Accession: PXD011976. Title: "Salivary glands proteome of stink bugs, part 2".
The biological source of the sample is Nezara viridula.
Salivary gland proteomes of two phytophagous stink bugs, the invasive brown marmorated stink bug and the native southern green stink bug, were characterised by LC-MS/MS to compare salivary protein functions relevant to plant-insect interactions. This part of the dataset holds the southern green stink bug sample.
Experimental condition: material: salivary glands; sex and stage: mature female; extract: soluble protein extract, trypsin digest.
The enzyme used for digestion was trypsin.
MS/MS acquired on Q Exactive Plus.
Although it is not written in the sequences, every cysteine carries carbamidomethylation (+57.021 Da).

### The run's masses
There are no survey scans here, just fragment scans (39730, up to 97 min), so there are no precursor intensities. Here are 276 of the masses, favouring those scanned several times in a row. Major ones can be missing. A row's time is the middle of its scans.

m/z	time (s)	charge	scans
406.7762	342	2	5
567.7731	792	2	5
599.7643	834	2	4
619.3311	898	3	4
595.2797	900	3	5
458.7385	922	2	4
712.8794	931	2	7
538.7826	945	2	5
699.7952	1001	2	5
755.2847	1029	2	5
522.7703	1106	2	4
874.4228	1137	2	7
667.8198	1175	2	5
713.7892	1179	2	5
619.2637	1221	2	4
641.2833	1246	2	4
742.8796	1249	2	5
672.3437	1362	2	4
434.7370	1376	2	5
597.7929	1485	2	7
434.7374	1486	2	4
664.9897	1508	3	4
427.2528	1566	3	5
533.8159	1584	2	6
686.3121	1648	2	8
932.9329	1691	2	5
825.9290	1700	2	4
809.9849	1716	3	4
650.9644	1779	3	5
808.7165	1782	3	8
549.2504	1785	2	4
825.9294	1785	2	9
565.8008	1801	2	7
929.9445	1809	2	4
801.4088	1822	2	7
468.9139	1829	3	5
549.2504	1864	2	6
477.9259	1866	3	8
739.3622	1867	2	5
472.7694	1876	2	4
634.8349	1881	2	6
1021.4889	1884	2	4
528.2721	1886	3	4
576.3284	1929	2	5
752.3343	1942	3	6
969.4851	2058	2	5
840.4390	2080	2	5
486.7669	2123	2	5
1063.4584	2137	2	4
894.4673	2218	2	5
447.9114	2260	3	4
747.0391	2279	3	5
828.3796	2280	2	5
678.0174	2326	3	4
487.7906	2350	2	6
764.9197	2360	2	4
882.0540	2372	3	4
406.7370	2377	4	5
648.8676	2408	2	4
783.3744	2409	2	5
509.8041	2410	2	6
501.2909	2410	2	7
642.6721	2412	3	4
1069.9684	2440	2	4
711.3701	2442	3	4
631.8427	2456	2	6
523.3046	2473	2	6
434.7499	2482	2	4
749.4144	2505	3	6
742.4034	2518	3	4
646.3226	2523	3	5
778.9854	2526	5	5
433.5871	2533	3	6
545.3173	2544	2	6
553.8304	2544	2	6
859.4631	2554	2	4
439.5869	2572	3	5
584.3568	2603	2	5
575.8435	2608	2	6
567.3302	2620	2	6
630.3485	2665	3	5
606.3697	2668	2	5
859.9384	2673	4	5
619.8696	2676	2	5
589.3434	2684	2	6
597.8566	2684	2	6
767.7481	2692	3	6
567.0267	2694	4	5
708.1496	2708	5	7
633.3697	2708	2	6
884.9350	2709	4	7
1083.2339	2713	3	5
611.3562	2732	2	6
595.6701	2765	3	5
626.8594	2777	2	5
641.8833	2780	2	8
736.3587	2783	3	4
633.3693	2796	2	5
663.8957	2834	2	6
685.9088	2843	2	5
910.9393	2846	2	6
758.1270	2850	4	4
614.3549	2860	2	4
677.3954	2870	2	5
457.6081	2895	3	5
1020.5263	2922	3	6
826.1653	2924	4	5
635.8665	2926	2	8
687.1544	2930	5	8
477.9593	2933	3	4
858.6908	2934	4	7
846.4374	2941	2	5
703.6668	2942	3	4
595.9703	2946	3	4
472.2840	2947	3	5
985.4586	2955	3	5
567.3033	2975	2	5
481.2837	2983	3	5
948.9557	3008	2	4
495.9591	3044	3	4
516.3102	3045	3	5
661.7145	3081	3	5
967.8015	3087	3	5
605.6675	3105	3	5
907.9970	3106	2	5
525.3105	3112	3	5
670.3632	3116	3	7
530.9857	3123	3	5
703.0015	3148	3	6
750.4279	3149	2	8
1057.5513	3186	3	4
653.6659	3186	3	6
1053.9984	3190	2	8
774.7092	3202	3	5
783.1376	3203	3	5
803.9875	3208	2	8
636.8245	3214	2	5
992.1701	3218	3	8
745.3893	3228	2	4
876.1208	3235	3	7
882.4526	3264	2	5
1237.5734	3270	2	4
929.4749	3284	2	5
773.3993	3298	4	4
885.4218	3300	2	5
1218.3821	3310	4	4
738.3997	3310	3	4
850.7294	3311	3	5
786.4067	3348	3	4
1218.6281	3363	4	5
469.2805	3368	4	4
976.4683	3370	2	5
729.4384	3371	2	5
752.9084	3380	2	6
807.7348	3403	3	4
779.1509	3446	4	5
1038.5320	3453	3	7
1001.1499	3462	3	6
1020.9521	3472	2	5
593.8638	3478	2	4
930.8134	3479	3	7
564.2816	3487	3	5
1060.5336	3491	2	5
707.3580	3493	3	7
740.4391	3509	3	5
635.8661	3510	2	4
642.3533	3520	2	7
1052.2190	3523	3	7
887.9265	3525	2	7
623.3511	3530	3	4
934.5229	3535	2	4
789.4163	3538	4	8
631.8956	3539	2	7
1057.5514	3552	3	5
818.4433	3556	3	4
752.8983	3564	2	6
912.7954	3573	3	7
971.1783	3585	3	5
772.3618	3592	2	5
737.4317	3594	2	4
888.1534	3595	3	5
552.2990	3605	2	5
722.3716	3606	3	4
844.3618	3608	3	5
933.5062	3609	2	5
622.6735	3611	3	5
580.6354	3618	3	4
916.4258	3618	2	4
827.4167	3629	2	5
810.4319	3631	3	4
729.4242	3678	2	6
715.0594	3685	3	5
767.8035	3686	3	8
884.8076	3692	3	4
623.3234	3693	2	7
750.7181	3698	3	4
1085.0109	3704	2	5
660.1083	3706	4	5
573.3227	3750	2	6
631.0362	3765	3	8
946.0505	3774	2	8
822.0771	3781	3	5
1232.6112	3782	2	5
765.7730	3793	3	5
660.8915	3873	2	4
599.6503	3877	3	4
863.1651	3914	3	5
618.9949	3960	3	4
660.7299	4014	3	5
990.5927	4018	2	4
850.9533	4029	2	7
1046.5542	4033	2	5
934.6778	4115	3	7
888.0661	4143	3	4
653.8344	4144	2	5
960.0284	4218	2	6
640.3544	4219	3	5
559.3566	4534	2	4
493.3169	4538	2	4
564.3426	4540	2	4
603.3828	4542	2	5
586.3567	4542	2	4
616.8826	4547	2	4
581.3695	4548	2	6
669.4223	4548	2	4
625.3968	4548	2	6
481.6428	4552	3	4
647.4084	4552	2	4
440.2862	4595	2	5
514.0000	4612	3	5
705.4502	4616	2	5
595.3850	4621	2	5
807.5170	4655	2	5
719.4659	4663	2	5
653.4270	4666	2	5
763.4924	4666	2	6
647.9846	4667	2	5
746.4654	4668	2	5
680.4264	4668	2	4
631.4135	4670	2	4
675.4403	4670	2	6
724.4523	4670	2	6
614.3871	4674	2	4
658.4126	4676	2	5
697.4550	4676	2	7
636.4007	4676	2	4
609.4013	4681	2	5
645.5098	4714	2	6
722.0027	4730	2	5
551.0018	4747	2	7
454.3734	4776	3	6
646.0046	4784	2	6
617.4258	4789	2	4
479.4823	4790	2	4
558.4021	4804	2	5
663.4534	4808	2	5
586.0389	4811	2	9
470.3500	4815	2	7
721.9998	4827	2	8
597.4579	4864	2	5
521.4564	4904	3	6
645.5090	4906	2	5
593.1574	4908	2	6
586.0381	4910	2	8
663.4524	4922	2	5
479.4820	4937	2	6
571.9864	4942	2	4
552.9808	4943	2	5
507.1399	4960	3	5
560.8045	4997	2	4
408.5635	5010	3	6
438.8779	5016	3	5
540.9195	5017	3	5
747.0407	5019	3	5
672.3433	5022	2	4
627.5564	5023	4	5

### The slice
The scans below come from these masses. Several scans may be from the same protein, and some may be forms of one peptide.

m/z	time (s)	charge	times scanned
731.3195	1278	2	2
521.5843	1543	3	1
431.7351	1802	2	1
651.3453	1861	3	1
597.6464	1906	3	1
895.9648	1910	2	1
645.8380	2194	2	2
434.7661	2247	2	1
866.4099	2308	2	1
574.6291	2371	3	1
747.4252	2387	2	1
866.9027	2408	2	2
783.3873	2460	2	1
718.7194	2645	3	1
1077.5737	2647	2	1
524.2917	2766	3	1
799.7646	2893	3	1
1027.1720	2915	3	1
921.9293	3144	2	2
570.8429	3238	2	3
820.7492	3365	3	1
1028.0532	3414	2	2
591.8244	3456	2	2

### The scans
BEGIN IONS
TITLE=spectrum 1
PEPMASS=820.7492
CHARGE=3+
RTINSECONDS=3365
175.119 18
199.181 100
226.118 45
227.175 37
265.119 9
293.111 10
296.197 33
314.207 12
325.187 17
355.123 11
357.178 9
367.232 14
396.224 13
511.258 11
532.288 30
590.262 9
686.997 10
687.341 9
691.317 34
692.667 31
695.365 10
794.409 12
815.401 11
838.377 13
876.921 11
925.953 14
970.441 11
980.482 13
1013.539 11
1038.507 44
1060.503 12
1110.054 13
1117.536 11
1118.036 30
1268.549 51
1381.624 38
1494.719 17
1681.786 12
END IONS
Sequences that fit: {"LISAPQVADAILGNQMFTHYDR": 0.99}
Peak assignments: a2 = 199.181 | y10 = 1268.549 | int(PQ) = 226.118 | y18++ = 1038.507 | y11 = 1381.624 | b2 = 227.175 | y5 = 691.317 | b3-H2O = 296.197 | y1 = 175.119 | y12 = 1494.719 | int(PQV) = 325.187 | y16++ = 925.953 | b4-H2O = 367.232 | int(APQV) = 396.224 | y6 = 838.377 | b3 = 314.207 | y20++ = 1117.536 | y4 = 590.262 | int(VADA) = 357.178

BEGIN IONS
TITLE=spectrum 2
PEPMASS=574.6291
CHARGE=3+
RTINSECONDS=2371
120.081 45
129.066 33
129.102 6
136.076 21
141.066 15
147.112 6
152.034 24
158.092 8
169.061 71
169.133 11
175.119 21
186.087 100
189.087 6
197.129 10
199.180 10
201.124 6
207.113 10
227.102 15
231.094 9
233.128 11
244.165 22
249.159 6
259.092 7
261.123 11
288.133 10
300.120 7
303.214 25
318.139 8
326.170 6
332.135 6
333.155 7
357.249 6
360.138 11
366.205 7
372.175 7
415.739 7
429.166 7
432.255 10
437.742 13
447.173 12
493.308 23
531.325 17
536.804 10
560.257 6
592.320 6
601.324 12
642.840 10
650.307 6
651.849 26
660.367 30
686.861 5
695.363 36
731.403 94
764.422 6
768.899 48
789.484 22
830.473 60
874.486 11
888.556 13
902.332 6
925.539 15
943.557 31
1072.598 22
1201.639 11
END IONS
Sequences that fit: {"GQFSTEELVAEVEKR": 0.99}
Peak assignments: b2 = 186.087 | y6 = 731.403 | b2-NH3 = 169.061 | y7 = 830.473 | y13++ = 768.899 | F immonium = 120.081 | y12++ = 695.363 | y8 = 943.557 | y5 = 660.367 | y11++ = 651.849 | y2 = 303.214 | y9 = 1072.598 | y1 = 175.119 | y4 = 531.325 | y8-H2O = 925.539 | y10++ = 601.324 | int(STEE) = 447.173 | int(TEE) = 360.138 | y10 = 1201.639 | y9++ = 536.804 | y11-H2O++ = 642.840 | y3 = 432.255 | a2 = 158.092 | int(EE) = 259.092 | b3 = 333.155 | int(EEL) = 372.175 | y7++ = 415.739 | y6++ = 366.205 | int(ST) = 189.087 | y10-H2O++ = 592.320

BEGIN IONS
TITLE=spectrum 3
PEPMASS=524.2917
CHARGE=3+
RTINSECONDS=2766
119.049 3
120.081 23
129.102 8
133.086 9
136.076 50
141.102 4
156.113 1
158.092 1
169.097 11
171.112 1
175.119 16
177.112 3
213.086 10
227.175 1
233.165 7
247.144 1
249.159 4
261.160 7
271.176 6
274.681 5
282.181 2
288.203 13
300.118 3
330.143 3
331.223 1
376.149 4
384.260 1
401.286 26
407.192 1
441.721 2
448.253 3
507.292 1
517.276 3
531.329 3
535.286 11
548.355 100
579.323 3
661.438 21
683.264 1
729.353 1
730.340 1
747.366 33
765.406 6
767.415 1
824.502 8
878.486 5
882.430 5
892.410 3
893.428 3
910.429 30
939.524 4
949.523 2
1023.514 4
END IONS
Sequences that fit: {"KVGYSPDYIFLLR": 0.99}
Peak assignments: y4 = 548.355 | Y immonium = 136.076 | b7 = 747.366 | b8 = 910.429 | y3 = 401.286 | F immonium = 120.081 | y5 = 661.438 | y1 = 175.119 | y2 = 288.203 | b5 = 535.286 | int(PD) = 213.086 | y6 = 824.502 | int(IF) = 261.160 | int(IF-CO) = 233.165 | y2-NH3 = 271.176 | a8 = 882.430 | y4++ = 274.681 | b9 = 1023.514 | y7 = 939.524 | int(PDY) = 376.149 | b5-H2O = 517.276 | y4-NH3 = 531.329 | int(SPD) = 300.118 | b8-H2O = 892.410 | b4 = 448.253 | y1-NH3 = 158.092 | y3-NH3 = 384.260 | y5++ = 331.223 | a5 = 507.292 | b7-NH3 = 730.340 | b7-H2O = 729.353 | int(VGYS) = 407.192 | int(LL) = 227.175

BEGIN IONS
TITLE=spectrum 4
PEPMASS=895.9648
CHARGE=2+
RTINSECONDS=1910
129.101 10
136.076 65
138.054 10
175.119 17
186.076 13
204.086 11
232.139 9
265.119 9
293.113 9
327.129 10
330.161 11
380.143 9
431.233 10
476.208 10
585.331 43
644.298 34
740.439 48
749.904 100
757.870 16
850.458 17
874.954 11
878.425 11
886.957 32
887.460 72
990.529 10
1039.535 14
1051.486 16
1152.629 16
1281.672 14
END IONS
Sequences that fit: {"YESLELCRPVLAQGR": 0.99}
Peak assignments: y13++ = 749.904 | Y immonium = 136.076 | y7 = 740.439 | y10++ = 585.331 | p-H2O++ = 886.957 | y1 = 175.119 | b8 = 1051.486 | y10-NH3 = 1152.629 | y11-NH3 = 1281.672 | y9-NH3 = 1039.535 | y4 = 431.233 | a2 = 265.119 | b2 = 293.113 | y2 = 232.139 | b3 = 380.143

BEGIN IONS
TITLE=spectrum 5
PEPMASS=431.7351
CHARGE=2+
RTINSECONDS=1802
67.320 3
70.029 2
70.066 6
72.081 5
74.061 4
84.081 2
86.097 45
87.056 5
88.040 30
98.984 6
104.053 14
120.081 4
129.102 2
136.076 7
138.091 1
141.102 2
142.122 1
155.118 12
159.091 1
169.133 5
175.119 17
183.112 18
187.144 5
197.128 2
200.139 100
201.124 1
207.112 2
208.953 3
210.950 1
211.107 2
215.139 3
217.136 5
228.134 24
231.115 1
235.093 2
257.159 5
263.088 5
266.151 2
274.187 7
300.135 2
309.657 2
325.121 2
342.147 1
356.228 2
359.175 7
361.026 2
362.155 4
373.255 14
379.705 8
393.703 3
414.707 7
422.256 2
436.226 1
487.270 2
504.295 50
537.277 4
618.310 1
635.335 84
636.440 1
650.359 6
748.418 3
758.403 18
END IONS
Sequences that fit: {"NLMMVVR": 0.99}
Peak assignments: a2 = 200.139 | y5 = 635.335 | y4 = 504.295 | L/I immonium = 86.097 | b2 = 228.134 | y1 = 175.119 | M immonium = 104.053 | y3 = 373.255 | y2 = 274.187 | b3 = 359.175 | a1 = 87.056 | y2-NH3 = 257.159 | V immonium = 72.081 | int(MM) = 263.088 | int(MMV) = 362.155 | y6 = 748.418 | int(MM-CO) = 235.093 | y5-NH3++ = 309.657 | y4-NH3 = 487.270 | y3-NH3 = 356.228 | b2-NH3 = 211.107 | int(MV) = 231.115 | y5-NH3 = 618.310 | b3-NH3 = 342.147

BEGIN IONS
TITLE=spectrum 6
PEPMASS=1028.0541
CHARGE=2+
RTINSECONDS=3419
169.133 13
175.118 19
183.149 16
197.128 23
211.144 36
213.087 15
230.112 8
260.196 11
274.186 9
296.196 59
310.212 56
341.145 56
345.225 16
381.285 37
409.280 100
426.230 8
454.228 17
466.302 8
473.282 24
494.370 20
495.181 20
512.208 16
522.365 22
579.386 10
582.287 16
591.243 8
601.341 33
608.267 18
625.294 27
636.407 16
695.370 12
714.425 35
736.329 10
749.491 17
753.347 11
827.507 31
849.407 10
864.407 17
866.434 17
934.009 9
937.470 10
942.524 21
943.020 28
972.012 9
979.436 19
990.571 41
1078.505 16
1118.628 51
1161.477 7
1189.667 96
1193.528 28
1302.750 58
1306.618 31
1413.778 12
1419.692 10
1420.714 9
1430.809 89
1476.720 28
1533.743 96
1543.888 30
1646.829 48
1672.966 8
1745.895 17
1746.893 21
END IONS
Sequences that fit: {"LPVVIGGLLDVDCSEDIIK": 0.99}
Peak assignments: b4 = 409.280 | y14 = 1533.743 | int(PVV) = 296.196 | b3 = 310.212 | y15 = 1646.829 | a4 = 381.285 | b2 = 211.144 | y11 = 1306.618 | y13 = 1476.720 | y10 = 1193.528 | b5 = 522.365 | y16 isotope = 1746.893 | a5 = 494.370 | y8 = 979.436 | y7 = 864.407 | y16 = 1745.895 | b8 = 749.491 | y9 = 1078.505 | b7 = 636.407 | a2 = 183.149 | y2 = 260.196 | b6 = 579.386 | y12 = 1419.692 | int(PVVIG) = 466.302
Further peaks fit a co-eluting peptide: GNPDQIQLAQYLLQQAVR, 2+, precursor 1028.05. Ions: y1 = 175.118 | y2 = 274.186 | y3 = 345.225 | y4 = 473.282 | b5 = 512.208 | y5 = 601.341 | b6 = 625.294 | y6 = 714.425 | b7 = 753.347 | y7 = 827.507 | b8 = 866.434 | b9 = 937.470 | y8 = 990.571 | y9 = 1118.628 | y10 = 1189.667 | y11 = 1302.750 | y12 = 1430.809 | y13 = 1543.888

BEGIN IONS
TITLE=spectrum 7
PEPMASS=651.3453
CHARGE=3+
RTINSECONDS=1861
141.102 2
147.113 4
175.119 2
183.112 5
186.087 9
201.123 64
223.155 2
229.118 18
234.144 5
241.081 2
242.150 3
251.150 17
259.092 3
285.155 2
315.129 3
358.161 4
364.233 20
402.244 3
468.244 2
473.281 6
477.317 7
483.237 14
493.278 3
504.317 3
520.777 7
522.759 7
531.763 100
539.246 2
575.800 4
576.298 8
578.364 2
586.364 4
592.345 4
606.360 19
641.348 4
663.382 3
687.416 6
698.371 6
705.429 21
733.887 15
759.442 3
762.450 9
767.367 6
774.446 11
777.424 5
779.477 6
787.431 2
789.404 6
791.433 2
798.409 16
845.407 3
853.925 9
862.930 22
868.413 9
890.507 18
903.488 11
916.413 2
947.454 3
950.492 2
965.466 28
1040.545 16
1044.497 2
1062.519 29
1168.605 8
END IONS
Sequences that fit: {"LHIIEVGQPPTGNQSFSK": 0.99}
Peak assignments: y10++ = 531.763 | int(EV-CO) = 201.123 | y10 = 1062.519 | y9 = 965.466 | b6 = 705.429 | b3 = 364.233 | b5 = 606.360 | int(EV) = 229.118 | b8 = 890.507 | b2 = 251.150 | b14-H2O++ = 733.887 | y9++ = 483.237 | b7 = 762.450 | int(GQ) = 186.087 | y8 = 868.413 | y10-H2O++ = 522.759 | b4 = 477.317 | y7 = 767.367 | b6-H2O = 687.416 | y2 = 234.144 | y1 = 147.113 | y9-H2O = 947.454 | int(HIIE) = 493.278 | y4 = 468.244 | a2 = 223.155 | int(VGQ) = 285.155 | a5 = 578.364

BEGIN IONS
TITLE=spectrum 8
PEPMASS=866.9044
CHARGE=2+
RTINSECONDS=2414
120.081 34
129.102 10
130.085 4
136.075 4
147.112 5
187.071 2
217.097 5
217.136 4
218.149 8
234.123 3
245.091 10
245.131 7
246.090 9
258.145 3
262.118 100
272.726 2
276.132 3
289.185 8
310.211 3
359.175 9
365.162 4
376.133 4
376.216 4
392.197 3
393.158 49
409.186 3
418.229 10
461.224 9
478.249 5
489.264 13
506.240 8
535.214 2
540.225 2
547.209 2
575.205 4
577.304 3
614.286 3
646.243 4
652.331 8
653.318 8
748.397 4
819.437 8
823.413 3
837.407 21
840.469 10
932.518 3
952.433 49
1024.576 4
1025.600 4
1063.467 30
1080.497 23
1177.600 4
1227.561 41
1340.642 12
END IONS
Sequences that fit: {"FNMLFQN[+0.9840]GQYAEAAK": 0.99}
Peak assignments: b2 = 262.118 | y9 = 952.433 | b3 = 393.158 | y11 = 1227.561 | F immonium = 120.081 | b9-H2O = 1063.467 | y10 = 1080.497 | y8 = 837.407 | y5 = 489.264 | y12 = 1340.642 | y4 = 418.229 | b2-NH3 = 245.091 | y1-H2O = 129.102 | int(NML) = 359.175 | int(NM) = 246.090 | y3 = 289.185 | b4 = 506.240 | b5 = 653.318 | y2 = 218.149 | y6 = 652.331 | int(ML) = 245.131 | y1 = 147.112 | a4 = 478.249 | int(ML-CO) = 217.136 | a3 = 365.162 | y1-NH3 = 130.085 | b3-NH3 = 376.133 | Y immonium = 136.075 | a2 = 234.123 | int(FQ) = 276.132 | int(MLF) = 392.197 | y11++ = 614.286

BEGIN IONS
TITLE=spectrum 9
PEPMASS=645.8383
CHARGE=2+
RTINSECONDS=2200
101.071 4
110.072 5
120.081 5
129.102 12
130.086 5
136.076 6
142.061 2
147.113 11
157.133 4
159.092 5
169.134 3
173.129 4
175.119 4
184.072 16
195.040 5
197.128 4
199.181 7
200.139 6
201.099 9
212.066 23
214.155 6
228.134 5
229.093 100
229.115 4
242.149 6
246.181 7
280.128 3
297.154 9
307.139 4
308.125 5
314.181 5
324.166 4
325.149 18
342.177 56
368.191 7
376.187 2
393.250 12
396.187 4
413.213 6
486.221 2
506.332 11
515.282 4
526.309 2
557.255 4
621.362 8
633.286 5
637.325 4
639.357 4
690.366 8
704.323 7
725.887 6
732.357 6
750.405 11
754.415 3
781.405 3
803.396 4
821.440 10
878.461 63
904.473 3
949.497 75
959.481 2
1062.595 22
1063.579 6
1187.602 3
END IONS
Sequences that fit: {"NNLAGAEDLFVK": 0.99}
Peak assignments: b2 = 229.093 | y9 = 949.497 | y8 = 878.461 | b3 = 342.177 | b2-NH3 = 212.066 | b3-NH3 = 325.149 | y3 = 393.250 | y1-H2O = 129.102 | y6 = 750.405 | y4 = 506.332 | y1 = 147.113 | y7 = 821.440 | a2 = 201.099 | y5 = 621.362 | y2 = 246.181 | int(LAG) = 242.149 | int(NL-CO) = 200.139 | b4 = 413.213 | y1-NH3 = 130.086 | int(NL) = 228.134 | a3 = 314.181 | F immonium = 120.081 | b3-H2O = 324.166 | b4-NH3 = 396.187 | p-NH3++ = 637.325 | int(DLF) = 376.187

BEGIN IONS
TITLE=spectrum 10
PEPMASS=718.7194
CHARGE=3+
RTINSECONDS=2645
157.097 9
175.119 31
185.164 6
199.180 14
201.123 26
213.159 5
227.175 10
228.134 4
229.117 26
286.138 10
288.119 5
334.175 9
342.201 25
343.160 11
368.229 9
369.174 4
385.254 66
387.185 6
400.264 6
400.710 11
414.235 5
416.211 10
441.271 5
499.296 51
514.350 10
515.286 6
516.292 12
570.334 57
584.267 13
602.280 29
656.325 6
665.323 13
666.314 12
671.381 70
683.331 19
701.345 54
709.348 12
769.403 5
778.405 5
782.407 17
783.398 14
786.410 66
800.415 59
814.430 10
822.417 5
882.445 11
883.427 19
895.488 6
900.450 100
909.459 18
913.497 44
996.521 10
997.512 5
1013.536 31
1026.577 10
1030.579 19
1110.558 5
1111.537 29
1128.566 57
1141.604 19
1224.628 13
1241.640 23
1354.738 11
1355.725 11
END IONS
Sequences that fit: {"VGETSQVVIIDLNDTANPIR": 0.99}
Peak assignments: y8 = 900.450 | y6 = 671.381 | y3 = 385.254 | y7 = 786.410 | b8 = 800.415 | y5 = 570.334 | y10 = 1128.566 | b7 = 701.345 | y4 = 499.296 | b9 = 913.497 | y1 = 175.119 | y9 = 1013.536 | y10-NH3 = 1111.537 | b6 = 602.280 | int(ID-CO) = 201.123 | int(ID) = 229.117 | int(IID) = 342.201 | y11 = 1241.640 | b7-H2O = 683.331 | y8-NH3 = 883.427 | b11 = 1141.604 | b8-H2O = 782.407 | int(II-CO) = 199.180 | b6-H2O = 584.267 | y11-NH3 = 1224.628 | y8-H2O = 882.445 | int(DLN) = 343.160 | y12 = 1354.738 | y9-NH3 = 996.521 | int(II) = 227.175 | b10 = 1026.577 | b3 = 286.138 | int(TSQV) = 416.211 | y3-NH3 = 368.229 | b2 = 157.097 | b9-H2O = 895.488 | b4 = 387.185 | int(VI-CO) = 185.164 | y10-H2O = 1110.558 | int(GET) = 288.119 | int(VI) = 213.159 | int(VIID) = 441.271 | int(SQVV) = 414.235 | int(QV) = 228.134 | b4-H2O = 369.174

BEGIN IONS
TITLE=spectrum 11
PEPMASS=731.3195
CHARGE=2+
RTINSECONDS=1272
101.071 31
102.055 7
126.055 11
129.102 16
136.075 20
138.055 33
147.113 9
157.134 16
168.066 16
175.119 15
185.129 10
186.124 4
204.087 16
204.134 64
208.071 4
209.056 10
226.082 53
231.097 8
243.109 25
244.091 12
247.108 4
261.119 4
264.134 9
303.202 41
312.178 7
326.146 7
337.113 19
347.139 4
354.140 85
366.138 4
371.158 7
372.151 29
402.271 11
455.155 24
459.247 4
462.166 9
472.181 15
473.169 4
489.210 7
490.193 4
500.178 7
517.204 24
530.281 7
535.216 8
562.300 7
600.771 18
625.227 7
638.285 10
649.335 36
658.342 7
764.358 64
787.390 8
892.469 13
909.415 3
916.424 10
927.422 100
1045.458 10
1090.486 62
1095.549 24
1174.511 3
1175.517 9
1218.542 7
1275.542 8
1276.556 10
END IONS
Sequences that fit: {"ENQYYDSCVVGK": 0.99}
Peak assignments: y8 = 927.422 | b3-H2O = 354.140 | y7 = 764.358 | y2 = 204.134 | y9 = 1090.486 | b2-H2O = 226.082 | y3 = 303.202 | y6 = 649.335 | Q immonium = 101.071 | b3 = 372.151 | int(NQ) = 243.109 | b4-H2O = 517.204 | Y immonium = 136.075 | y10-H2O++ = 600.771 | y1-H2O = 129.102 | b2 = 244.091 | y4 = 402.271 | y1 = 147.113 | int(DSCV) = 462.166 | b4 = 535.216 | y10 = 1218.542 | a1 = 102.055 | y5 = 562.300 | y2-H2O = 186.124 | int(SCV) = 347.139 | y8-H2O = 909.415

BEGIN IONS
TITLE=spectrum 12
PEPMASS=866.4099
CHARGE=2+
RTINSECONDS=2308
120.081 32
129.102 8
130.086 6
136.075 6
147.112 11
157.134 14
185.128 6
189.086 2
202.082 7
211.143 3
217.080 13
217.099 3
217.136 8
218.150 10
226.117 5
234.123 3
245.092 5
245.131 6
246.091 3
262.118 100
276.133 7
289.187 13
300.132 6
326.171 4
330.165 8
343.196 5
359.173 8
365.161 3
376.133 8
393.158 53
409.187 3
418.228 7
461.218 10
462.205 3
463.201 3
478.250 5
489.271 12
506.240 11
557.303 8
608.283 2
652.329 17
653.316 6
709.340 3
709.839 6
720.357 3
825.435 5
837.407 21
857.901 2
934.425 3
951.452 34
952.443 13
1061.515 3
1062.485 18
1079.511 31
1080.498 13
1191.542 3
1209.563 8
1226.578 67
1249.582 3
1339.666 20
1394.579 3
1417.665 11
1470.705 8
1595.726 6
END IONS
Against scan 8, the neutral mass is about 0.99 Da lighter. The peaks in common include scan 8's b5, y1, y2, y3, y4, y5, y6 and y8. Moved by the same mass: scan 8's y9 to 951.452, y10 to 1079.511, y11 to 1226.578, y12 to 1339.666.
Sequences that fit: {"FNMLFQNGQYAEAAK": 0.99}
Peak assignments: b2 = 262.118 | y11 = 1226.578 | b3 = 393.158 | y9 = 951.452 | F immonium = 120.081 | y10 = 1079.511 | y8 = 837.407 | y12 = 1339.666 | b9-H2O = 1062.485 | y6 = 652.329 | y3 = 289.187 | b8 = 952.443 | b9 = 1080.498 | y5 = 489.271 | y1 = 147.112 | b4 = 506.240 | y2 = 218.150 | int(ML-CO) = 217.136 | y13 = 1470.705 | y11-NH3 = 1209.563 | int(NML) = 359.173 | b3-NH3 = 376.133 | y1-H2O = 129.102 | y4 = 418.228 | int(FQ) = 276.133 | b5 = 653.316 | Y immonium = 136.075 | y1-NH3 = 130.086 | int(QNG) = 300.132 | int(ML) = 245.131 | b2-NH3 = 245.092 | a4 = 478.250 | a2 = 234.123 | a3 = 365.161 | b8-H2O = 934.425 | int(NM) = 246.091 | y10-H2O = 1061.515 | p-NH3++ = 857.901

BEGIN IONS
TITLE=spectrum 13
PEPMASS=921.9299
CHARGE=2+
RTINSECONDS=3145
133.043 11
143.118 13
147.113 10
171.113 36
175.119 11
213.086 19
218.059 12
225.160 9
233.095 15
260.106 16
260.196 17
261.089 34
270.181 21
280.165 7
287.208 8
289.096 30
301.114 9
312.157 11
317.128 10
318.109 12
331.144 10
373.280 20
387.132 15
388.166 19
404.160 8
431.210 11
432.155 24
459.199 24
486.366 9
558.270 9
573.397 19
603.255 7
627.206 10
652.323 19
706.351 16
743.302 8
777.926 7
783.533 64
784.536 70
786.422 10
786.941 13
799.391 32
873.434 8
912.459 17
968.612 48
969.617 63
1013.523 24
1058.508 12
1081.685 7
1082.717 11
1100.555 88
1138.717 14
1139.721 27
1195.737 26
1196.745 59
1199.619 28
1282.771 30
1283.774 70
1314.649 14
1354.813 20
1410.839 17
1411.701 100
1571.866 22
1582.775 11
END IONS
Sequences that fit: {"MEGNPDVSTLFCFAVR": 0.99}
Peak assignments: y12 = 1411.701 | y9 = 1100.555 | b2 = 261.089 | y6 = 799.391 | y10 = 1199.619 | b4 = 432.155 | y8 = 1013.523 | y5 = 652.323 | y12++ = 706.351 | a2 = 233.095 | y11 = 1314.649 | b3 = 318.109 | y1 = 175.119 | C(cam) immonium = 133.043 | y14 = 1582.775 | int(PDV) = 312.157 | b6-NH3 = 627.206 | int(EGN) = 301.114 | a4 = 404.160 | b7 = 743.302
Further peaks fit a co-eluting peptide: VAVCGASGGIGQPLSLLLK, 2+, precursor 920.52. Ions: y1 = 147.113 | b2 = 171.113 | y2 = 260.196 | b3 = 270.181 | y3 = 373.280 | y4 = 486.366 | b6 = 558.270 | y5 = 573.397 | y7 = 783.533 | y9 = 968.612 | y11 = 1138.717 | y12 = 1195.737 | y13 = 1282.771

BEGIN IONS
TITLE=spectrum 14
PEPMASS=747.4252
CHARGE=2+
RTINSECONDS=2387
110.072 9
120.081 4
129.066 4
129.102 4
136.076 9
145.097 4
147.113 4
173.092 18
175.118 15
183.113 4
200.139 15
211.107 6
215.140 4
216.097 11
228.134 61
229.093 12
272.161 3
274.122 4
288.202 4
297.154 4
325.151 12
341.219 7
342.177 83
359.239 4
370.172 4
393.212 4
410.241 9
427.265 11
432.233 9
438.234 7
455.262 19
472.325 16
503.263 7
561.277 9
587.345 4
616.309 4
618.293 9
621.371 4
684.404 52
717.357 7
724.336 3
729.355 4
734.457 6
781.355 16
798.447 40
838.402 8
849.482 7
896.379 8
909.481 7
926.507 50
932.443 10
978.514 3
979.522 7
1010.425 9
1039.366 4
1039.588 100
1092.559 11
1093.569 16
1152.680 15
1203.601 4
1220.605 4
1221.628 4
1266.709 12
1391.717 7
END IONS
Sequences that fit: {"INNILQNPDLALR": 0.99}
Peak assignments: y9 = 1039.588 | b3 = 342.177 | b2 = 228.134 | y6 = 684.404 | y8 = 926.507 | y7 = 798.447 | b4 = 455.262 | y4 = 472.325 | y1 = 175.118 | a2 = 200.139 | y10 = 1152.680 | y11 = 1266.709 | int(NN) = 229.093 | b3-NH3 = 325.151 | a4 = 427.265 | b4-NH3 = 438.234 | int(NIL) = 341.219 | y8-NH3 = 909.481 | b2-NH3 = 211.107 | y3 = 359.239 | y2 = 288.202 | y5 = 587.345

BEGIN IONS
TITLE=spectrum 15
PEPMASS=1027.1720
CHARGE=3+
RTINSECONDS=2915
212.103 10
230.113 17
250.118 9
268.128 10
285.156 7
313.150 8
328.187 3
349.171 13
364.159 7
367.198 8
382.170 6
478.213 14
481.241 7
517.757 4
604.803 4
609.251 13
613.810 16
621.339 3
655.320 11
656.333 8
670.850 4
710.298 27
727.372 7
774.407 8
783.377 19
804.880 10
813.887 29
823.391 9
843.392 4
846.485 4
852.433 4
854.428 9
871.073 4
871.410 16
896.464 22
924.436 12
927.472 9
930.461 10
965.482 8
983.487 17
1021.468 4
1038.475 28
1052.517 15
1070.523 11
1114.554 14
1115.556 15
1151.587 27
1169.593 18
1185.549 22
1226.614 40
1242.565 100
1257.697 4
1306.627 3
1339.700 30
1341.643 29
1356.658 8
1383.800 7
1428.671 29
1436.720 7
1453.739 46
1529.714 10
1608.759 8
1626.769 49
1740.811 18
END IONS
Sequences that fit: {"FQEHLQLSSVGINPTSVGFNTLTMESDK": 0.99}
Peak assignments: y11 = 1242.565 | y15 = 1626.769 | b13 = 1453.739 | b11 = 1226.614 | b12 = 1339.700 | y15++ = 813.887 | y12 = 1341.643 | y13 = 1428.671 | y9 = 1038.475 | y6 = 710.298 | b10-H2O = 1151.587 | y10 = 1185.549 | b7 = 896.464 | b6 = 783.377 | b10 = 1169.593 | y16 = 1740.811 | b8 = 983.487 | b11++ = 613.810 | b9-H2O = 1052.517 | y4 = 478.213 | y3 = 349.171 | y5 = 609.251 | y8 = 924.436 | b9 = 1070.523 | b5 = 655.320 | y14 = 1529.714 | int(NP) = 212.103 | y15-H2O++ = 804.880 | y7 = 823.391 | b8-H2O = 965.482 | y15-H2O = 1608.759 | int(NPT) = 313.150 | int(GIN) = 285.156 | b13-NH3 = 1436.720 | b13++ = 727.372 | b11-H2O++ = 604.803

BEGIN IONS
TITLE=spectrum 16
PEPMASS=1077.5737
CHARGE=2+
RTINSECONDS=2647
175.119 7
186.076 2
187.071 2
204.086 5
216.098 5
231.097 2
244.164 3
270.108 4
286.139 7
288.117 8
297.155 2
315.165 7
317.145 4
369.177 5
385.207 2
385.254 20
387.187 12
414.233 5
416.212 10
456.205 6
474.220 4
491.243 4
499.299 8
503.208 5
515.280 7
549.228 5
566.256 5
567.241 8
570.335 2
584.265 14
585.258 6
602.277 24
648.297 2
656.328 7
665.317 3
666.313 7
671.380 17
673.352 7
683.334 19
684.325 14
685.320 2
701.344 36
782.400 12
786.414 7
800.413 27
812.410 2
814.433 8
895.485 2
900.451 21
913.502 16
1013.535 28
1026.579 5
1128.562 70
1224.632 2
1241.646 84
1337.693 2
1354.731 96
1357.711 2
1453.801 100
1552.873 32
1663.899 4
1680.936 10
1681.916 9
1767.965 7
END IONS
Same neutral mass as scan 10, in a different charge state and at about the same time. Recurring here: that scan's y5, y6, y7, y8, y9, y10, y11 and y12.
Sequences that fit: {"VGETSQVVIIDLNDTANPIR": 0.99}
Peak assignments: y13 = 1453.801 | y12 = 1354.731 | y11 = 1241.646 | y10 = 1128.562 | b7 = 701.344 | y14 = 1552.873 | y9 = 1013.535 | b8 = 800.413 | b6 = 602.277 | y8 = 900.451 | y3 = 385.254 | b7-H2O = 683.334 | y6 = 671.380 | b9 = 913.502 | b7-NH3 = 684.325 | b6-H2O = 584.265 | b8-H2O = 782.400 | b4 = 387.187 | y15 = 1680.936 | int(TSQV) = 416.212 | y4 = 499.299 | int(GET) = 288.117 | a7 = 673.352 | y1 = 175.119 | y7 = 786.414 | y16 = 1767.965 | int(SQV) = 315.165 | b3 = 286.139 | b6-NH3 = 585.258 | b5-H2O = 456.205 | int(SQ) = 216.098 | int(SQVV) = 414.233 | b10 = 1026.579 | b4-H2O = 369.177 | b5 = 474.220 | int(GET-H2O) = 270.108 | int(TSQ) = 317.145 | y15-NH3 = 1663.899 | int(GE) = 187.071 | y12-NH3 = 1337.693 | y11-NH3 = 1224.632 | y5 = 570.335 | int(SQV-H2O) = 297.155 | b9-H2O = 895.485 | int(ET) = 231.097

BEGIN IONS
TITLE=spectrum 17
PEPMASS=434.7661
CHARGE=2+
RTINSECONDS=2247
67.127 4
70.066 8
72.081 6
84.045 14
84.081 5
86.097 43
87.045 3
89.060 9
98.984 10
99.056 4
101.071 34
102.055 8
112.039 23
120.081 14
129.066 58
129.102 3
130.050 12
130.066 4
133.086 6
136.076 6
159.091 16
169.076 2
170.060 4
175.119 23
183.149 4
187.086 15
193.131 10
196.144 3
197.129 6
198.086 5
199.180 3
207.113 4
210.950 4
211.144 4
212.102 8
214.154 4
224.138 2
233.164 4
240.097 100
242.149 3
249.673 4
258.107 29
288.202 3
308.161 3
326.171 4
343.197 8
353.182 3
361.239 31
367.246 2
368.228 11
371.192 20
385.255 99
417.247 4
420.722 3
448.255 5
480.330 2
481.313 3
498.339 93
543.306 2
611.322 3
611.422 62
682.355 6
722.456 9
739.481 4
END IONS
Sequences that fit: {"[+42.0106]-SQILPIR": 0.99}
Peak assignments: b2-H2O = 240.097 | y3 = 385.255 | y4 = 498.339 | y5 = 611.422 | L/I immonium = 86.097 | Q immonium = 101.071 | b2 = 258.107 | y1 = 175.119 | b3 = 371.192 | Q-NH3 immonium = 84.045 | b1 = 130.050 | y3-NH3 = 368.228 | y6-NH3 = 722.456 | a1 = 102.055 | a3 = 343.197 | P immonium = 70.066 | int(LP) = 211.144 | int(QI-CO) = 214.154 | int(LP-CO) = 183.149 | y4++ = 249.673 | y6 = 739.481 | y4-NH3 = 481.313 | b3-H2O = 353.182 | int(QI) = 242.149 | y2 = 288.202 | y3-H2O = 367.246 | y4-H2O = 480.330

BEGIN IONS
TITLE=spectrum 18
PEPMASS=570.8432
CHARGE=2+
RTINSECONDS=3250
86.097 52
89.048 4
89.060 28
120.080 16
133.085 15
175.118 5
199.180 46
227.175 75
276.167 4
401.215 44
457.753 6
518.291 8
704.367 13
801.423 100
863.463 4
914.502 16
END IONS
Sequences that fit: {"LLLPWLETR": 0.99}
Peak assignments: y6 = 801.423 | b2 = 227.175 | L/I immonium = 86.097 | a2 = 199.180 | y6++ = 401.215 | y7 = 914.502 | y5 = 704.367 | y4 = 518.291 | y7++ = 457.753 | y1 = 175.118 | y2 = 276.167

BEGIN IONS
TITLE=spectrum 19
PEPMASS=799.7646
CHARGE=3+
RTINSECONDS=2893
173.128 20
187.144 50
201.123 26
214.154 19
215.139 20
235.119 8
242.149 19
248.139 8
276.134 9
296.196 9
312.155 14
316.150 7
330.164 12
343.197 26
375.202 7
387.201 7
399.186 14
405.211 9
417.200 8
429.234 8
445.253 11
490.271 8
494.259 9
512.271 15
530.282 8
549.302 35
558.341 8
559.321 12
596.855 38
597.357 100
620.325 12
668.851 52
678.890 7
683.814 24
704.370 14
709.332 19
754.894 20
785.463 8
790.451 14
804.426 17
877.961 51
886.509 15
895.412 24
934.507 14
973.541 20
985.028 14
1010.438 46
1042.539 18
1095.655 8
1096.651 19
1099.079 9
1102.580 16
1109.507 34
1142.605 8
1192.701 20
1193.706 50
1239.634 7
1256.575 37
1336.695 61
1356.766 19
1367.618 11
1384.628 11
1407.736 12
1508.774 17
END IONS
Sequences that fit: {"ISIDTIFVTAPHESTGGIIGVNR": 0.99}
Peak assignments: y13 = 1336.695 | y13++ = 668.851 | y17++ = 877.961 | b2 = 201.123 | y10 = 973.541 | a2 = 173.128 | y15++ = 754.894 | y20++ = 1042.539 | y16++ = 804.426 | y15 = 1508.774 | y11 = 1102.580 | y9 = 886.509 | b5-H2O = 512.271 | y14++ = 704.370 | y18++ = 934.507 | int(IDT-H2O) = 312.155 | y19++ = 985.028 | y14 = 1407.736 | y12++ = 620.325 | int(IDT) = 330.164 | y4 = 445.253 | b3-H2O = 296.196 | y21++ = 1099.079 | b5 = 530.282 | y22++ = 1142.605 | b4 = 429.234 | int(SIDT) = 417.200 | y8 = 785.463 | y12 = 1239.634 | int(SID) = 316.150
Further peaks fit a co-eluting peptide: TIQFVDWCPTGFK, 2+, precursor 799.89. Ions: b2 = 215.139 | b3 = 343.197 | y5 = 549.302 | y6 = 709.332 | y7 = 895.412 | y8 = 1010.438 | y9 = 1109.507 | y10 = 1256.575 | y11 = 1384.628

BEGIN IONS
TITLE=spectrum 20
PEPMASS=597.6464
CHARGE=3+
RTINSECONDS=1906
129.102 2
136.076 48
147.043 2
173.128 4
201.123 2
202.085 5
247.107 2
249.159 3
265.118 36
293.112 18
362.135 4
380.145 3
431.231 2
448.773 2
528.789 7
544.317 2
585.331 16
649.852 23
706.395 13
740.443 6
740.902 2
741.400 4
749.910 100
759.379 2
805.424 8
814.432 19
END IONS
The same neutral mass as scan 4, in a different charge state and at about the same time. The peaks in common include that scan's b2, b3, y4, y7, y10++ and y13++.
Sequences that fit: {"YESLELCRPVLAQGR": 0.99}
Peak assignments: y13++ = 749.910 | Y immonium = 136.076 | a2 = 265.118 | y11++ = 649.852 | y14++ = 814.432 | b2 = 293.112 | y10++ = 585.331 | y12++ = 706.395 | y14-H2O++ = 805.424 | y9++ = 528.789 | y7 = 740.443 | int(SL-CO) = 173.128 | b3-H2O = 362.135 | y13-NH3++ = 741.400 | b3 = 380.145 | int(SL) = 201.123 | y5 = 544.317 | y13-H2O++ = 740.902 | y8++ = 448.773 | y4 = 431.231

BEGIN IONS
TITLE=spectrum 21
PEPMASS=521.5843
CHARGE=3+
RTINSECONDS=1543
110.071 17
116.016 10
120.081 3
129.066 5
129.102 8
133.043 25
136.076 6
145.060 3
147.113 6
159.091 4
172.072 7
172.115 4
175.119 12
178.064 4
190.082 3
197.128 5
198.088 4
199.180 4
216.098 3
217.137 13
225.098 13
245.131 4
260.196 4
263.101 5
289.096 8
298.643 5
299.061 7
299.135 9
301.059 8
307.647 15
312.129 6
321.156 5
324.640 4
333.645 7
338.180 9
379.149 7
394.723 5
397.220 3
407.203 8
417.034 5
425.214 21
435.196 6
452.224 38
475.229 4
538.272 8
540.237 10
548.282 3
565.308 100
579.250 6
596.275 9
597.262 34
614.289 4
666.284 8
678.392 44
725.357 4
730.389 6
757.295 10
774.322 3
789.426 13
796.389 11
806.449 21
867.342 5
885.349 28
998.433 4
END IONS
Sequences that fit: {"HSSLN[+0.9840]GCQIINYR": 0.99}
Peak assignments: y4 = 565.308 | y5 = 678.392 | y3 = 452.224 | b6 = 597.262 | b8 = 885.349 | C(cam) immonium = 133.043 | y6 = 806.449 | b4 = 425.214 | H immonium = 110.071 | y6-NH3 = 789.426 | b2 = 225.098 | y1 = 175.119 | b5 = 540.237 | b7 = 757.295 | b6++ = 299.135 | y2 = 338.180 | int(CQ) = 289.096 | b4-H2O = 407.203 | b7++ = 379.149 | y3-NH3 = 435.196 | b6-H2O = 579.250 | Y immonium = 136.076 | b3 = 312.129 | y2-NH3 = 321.156 | b8-H2O = 867.342 | b9 = 998.433 | y7-NH3++ = 475.229 | y4-NH3 = 548.282 | a4 = 397.220

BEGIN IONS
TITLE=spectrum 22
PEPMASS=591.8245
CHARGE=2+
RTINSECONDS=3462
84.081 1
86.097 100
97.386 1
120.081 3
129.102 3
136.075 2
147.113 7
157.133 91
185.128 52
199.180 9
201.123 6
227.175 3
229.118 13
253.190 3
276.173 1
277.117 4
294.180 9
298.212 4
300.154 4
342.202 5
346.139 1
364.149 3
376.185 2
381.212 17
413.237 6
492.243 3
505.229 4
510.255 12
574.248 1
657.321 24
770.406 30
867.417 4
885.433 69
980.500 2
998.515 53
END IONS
Sequences that fit: {"ALIDLFESFK": 0.99}
Peak assignments: L/I immonium = 86.097 | a2 = 157.133 | y7 = 885.433 | y8 = 998.515 | b2 = 185.128 | y6 = 770.406 | y5 = 657.321 | y3 = 381.212 | int(ID) = 229.118 | y4 = 510.255 | int(LI-CO) = 199.180 | y2 = 294.180 | y1 = 147.113 | int(ID-CO) = 201.123 | b4 = 413.237 | int(LID) = 342.202 | b3 = 298.212 | int(FE) = 277.117 | int(DLFE) = 505.229 | y7-H2O = 867.417 | int(FES) = 364.149 | y1-H2O = 129.102 | F immonium = 120.081 | int(LI) = 227.175 | y4-H2O = 492.243 | int(DLF) = 376.185 | y8-H2O = 980.500 | int(FES-H2O) = 346.139 | K-NH3 immonium = 84.081

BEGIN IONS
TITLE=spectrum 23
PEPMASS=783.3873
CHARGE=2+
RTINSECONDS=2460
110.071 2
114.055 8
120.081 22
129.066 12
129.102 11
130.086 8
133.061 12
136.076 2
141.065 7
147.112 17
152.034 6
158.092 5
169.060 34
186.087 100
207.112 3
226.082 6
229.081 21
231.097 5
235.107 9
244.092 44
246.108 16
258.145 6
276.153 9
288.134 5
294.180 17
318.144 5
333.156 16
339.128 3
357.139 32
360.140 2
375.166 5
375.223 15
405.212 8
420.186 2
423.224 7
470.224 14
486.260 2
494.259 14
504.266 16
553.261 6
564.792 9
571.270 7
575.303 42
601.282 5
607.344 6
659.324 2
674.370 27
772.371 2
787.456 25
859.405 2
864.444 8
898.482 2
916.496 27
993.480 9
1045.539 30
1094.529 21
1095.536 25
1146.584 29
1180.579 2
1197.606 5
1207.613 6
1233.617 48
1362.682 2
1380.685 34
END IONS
Against scan 2, this peptide measures about 156.11 Da lighter. The peaks in common include scan 2's b2 and b3. Moved by the same mass: scan 2's y2 to 147.112 (y1 here), y3 to 276.153 (y2 here), y4 to 375.223 (y3 here), y5 to 504.266 (y4 here), y6 to 575.303 (y5 here).
Sequences that fit: {"GQFSTEELVAEVEK": 0.99}
Peak assignments: b2 = 186.087 | y11 = 1233.617 | y5 = 575.303 | b2-NH3 = 169.060 | y12 = 1380.685 | y9 = 1045.539 | y10 = 1146.584 | y8 = 916.496 | y6 = 674.370 | y7 = 787.456 | F immonium = 120.081 | y1 = 147.112 | b3 = 333.156 | y4 = 504.266 | y3 = 375.223 | y1-H2O = 129.102 | y10-H2O++ = 564.792 | y2 = 276.153 | int(FS) = 235.107 | y1-NH3 = 130.086 | y2-H2O = 258.145 | a2 = 158.092 | int(TE) = 231.097 | int(FS-CO) = 207.112 | y8-H2O = 898.482 | y4-H2O = 486.260 | int(TEE) = 360.140 | b4 = 420.186 | y12-H2O = 1362.682

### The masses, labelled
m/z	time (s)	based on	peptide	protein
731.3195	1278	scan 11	ENQYYDSCVVGK	Clathrin heavy chain (A0A9P0EG13)
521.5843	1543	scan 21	HSSLN[+0.9840]GCQIINYR	Clathrin heavy chain (A0A9P0EG13)
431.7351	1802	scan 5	NLMMVVR	Clathrin heavy chain (A0A9P0EG13)
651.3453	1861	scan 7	LHIIEVGQPPTGNQSFSK	Clathrin heavy chain (A0A9P0EG13)
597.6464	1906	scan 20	YESLELCRPVLAQGR	Clathrin heavy chain (A0A9P0EG13)
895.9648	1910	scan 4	YESLELCRPVLAQGR	Clathrin heavy chain (A0A9P0EG13)
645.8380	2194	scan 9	NNLAGAEDLFVK	Clathrin heavy chain (A0A9P0EG13)
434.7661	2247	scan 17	[+42.0106]-SQILPIR	Clathrin heavy chain (A0A9P0EG13)
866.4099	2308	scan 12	FNMLFQNGQYAEAAK	Clathrin heavy chain (A0A9P0EG13)
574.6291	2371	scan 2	GQFSTEELVAEVEKR	Clathrin heavy chain (A0A9P0EG13)
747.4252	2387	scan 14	INNILQNPDLALR	Clathrin heavy chain (A0A9P0EG13)
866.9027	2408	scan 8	FNMLFQN[+0.9840]GQYAEAAK	Clathrin heavy chain (A0A9P0EG13)
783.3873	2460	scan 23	GQFSTEELVAEVEK	Clathrin heavy chain (A0A9P0EG13)
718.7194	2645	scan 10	VGETSQVVIIDLNDTANPIR	Clathrin heavy chain (A0A9P0EG13)
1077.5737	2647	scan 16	VGETSQVVIIDLNDTANPIR	Clathrin heavy chain (A0A9P0EG13)
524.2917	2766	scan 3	KVGYSPDYIFLLR	Clathrin heavy chain (A0A9P0EG13)
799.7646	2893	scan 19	ISIDTIFVTAPHESTGGIIGVNR	Clathrin heavy chain (A0A9P0EG13)
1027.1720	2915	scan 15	FQEHLQLSSVGINPTSVGFNTLTMESDK	Clathrin heavy chain (A0A9P0EG13)
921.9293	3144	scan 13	MEGNPDVSTLFCFAVR	Clathrin heavy chain (A0A9P0EG13)
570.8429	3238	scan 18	LLLPWLETR	Clathrin heavy chain (A0A9P0EG13)
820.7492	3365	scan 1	LISAPQVADAILGNQMFTHYDR	Clathrin heavy chain (A0A9P0EG13)
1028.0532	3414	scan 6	LPVVIGGLLDVDCSEDIIK	Clathrin heavy chain (A0A9P0EG13)
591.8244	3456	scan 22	ALIDLFESFK	Clathrin heavy chain (A0A9P0EG13)

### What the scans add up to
- Scans 1, 2, 3, 4, 5, 6, 7, 8, 9, 10, 11, 12, 13, 14, 15, 16, 17, 18, 19, 20, 21, 22 and 23: 20 peptides of Clathrin heavy chain (NEZAVI_LOCUS4860, A0A9P0EG13). These scans cover residues 2-36, 44-63, 154-166, 215-230, 237-254, 307-329, 347-359, 364-375, 377-391, 439-453, 516-528, 598-619, 706-715, 821-861, 866-874 and 905-916 of its 1680 residues.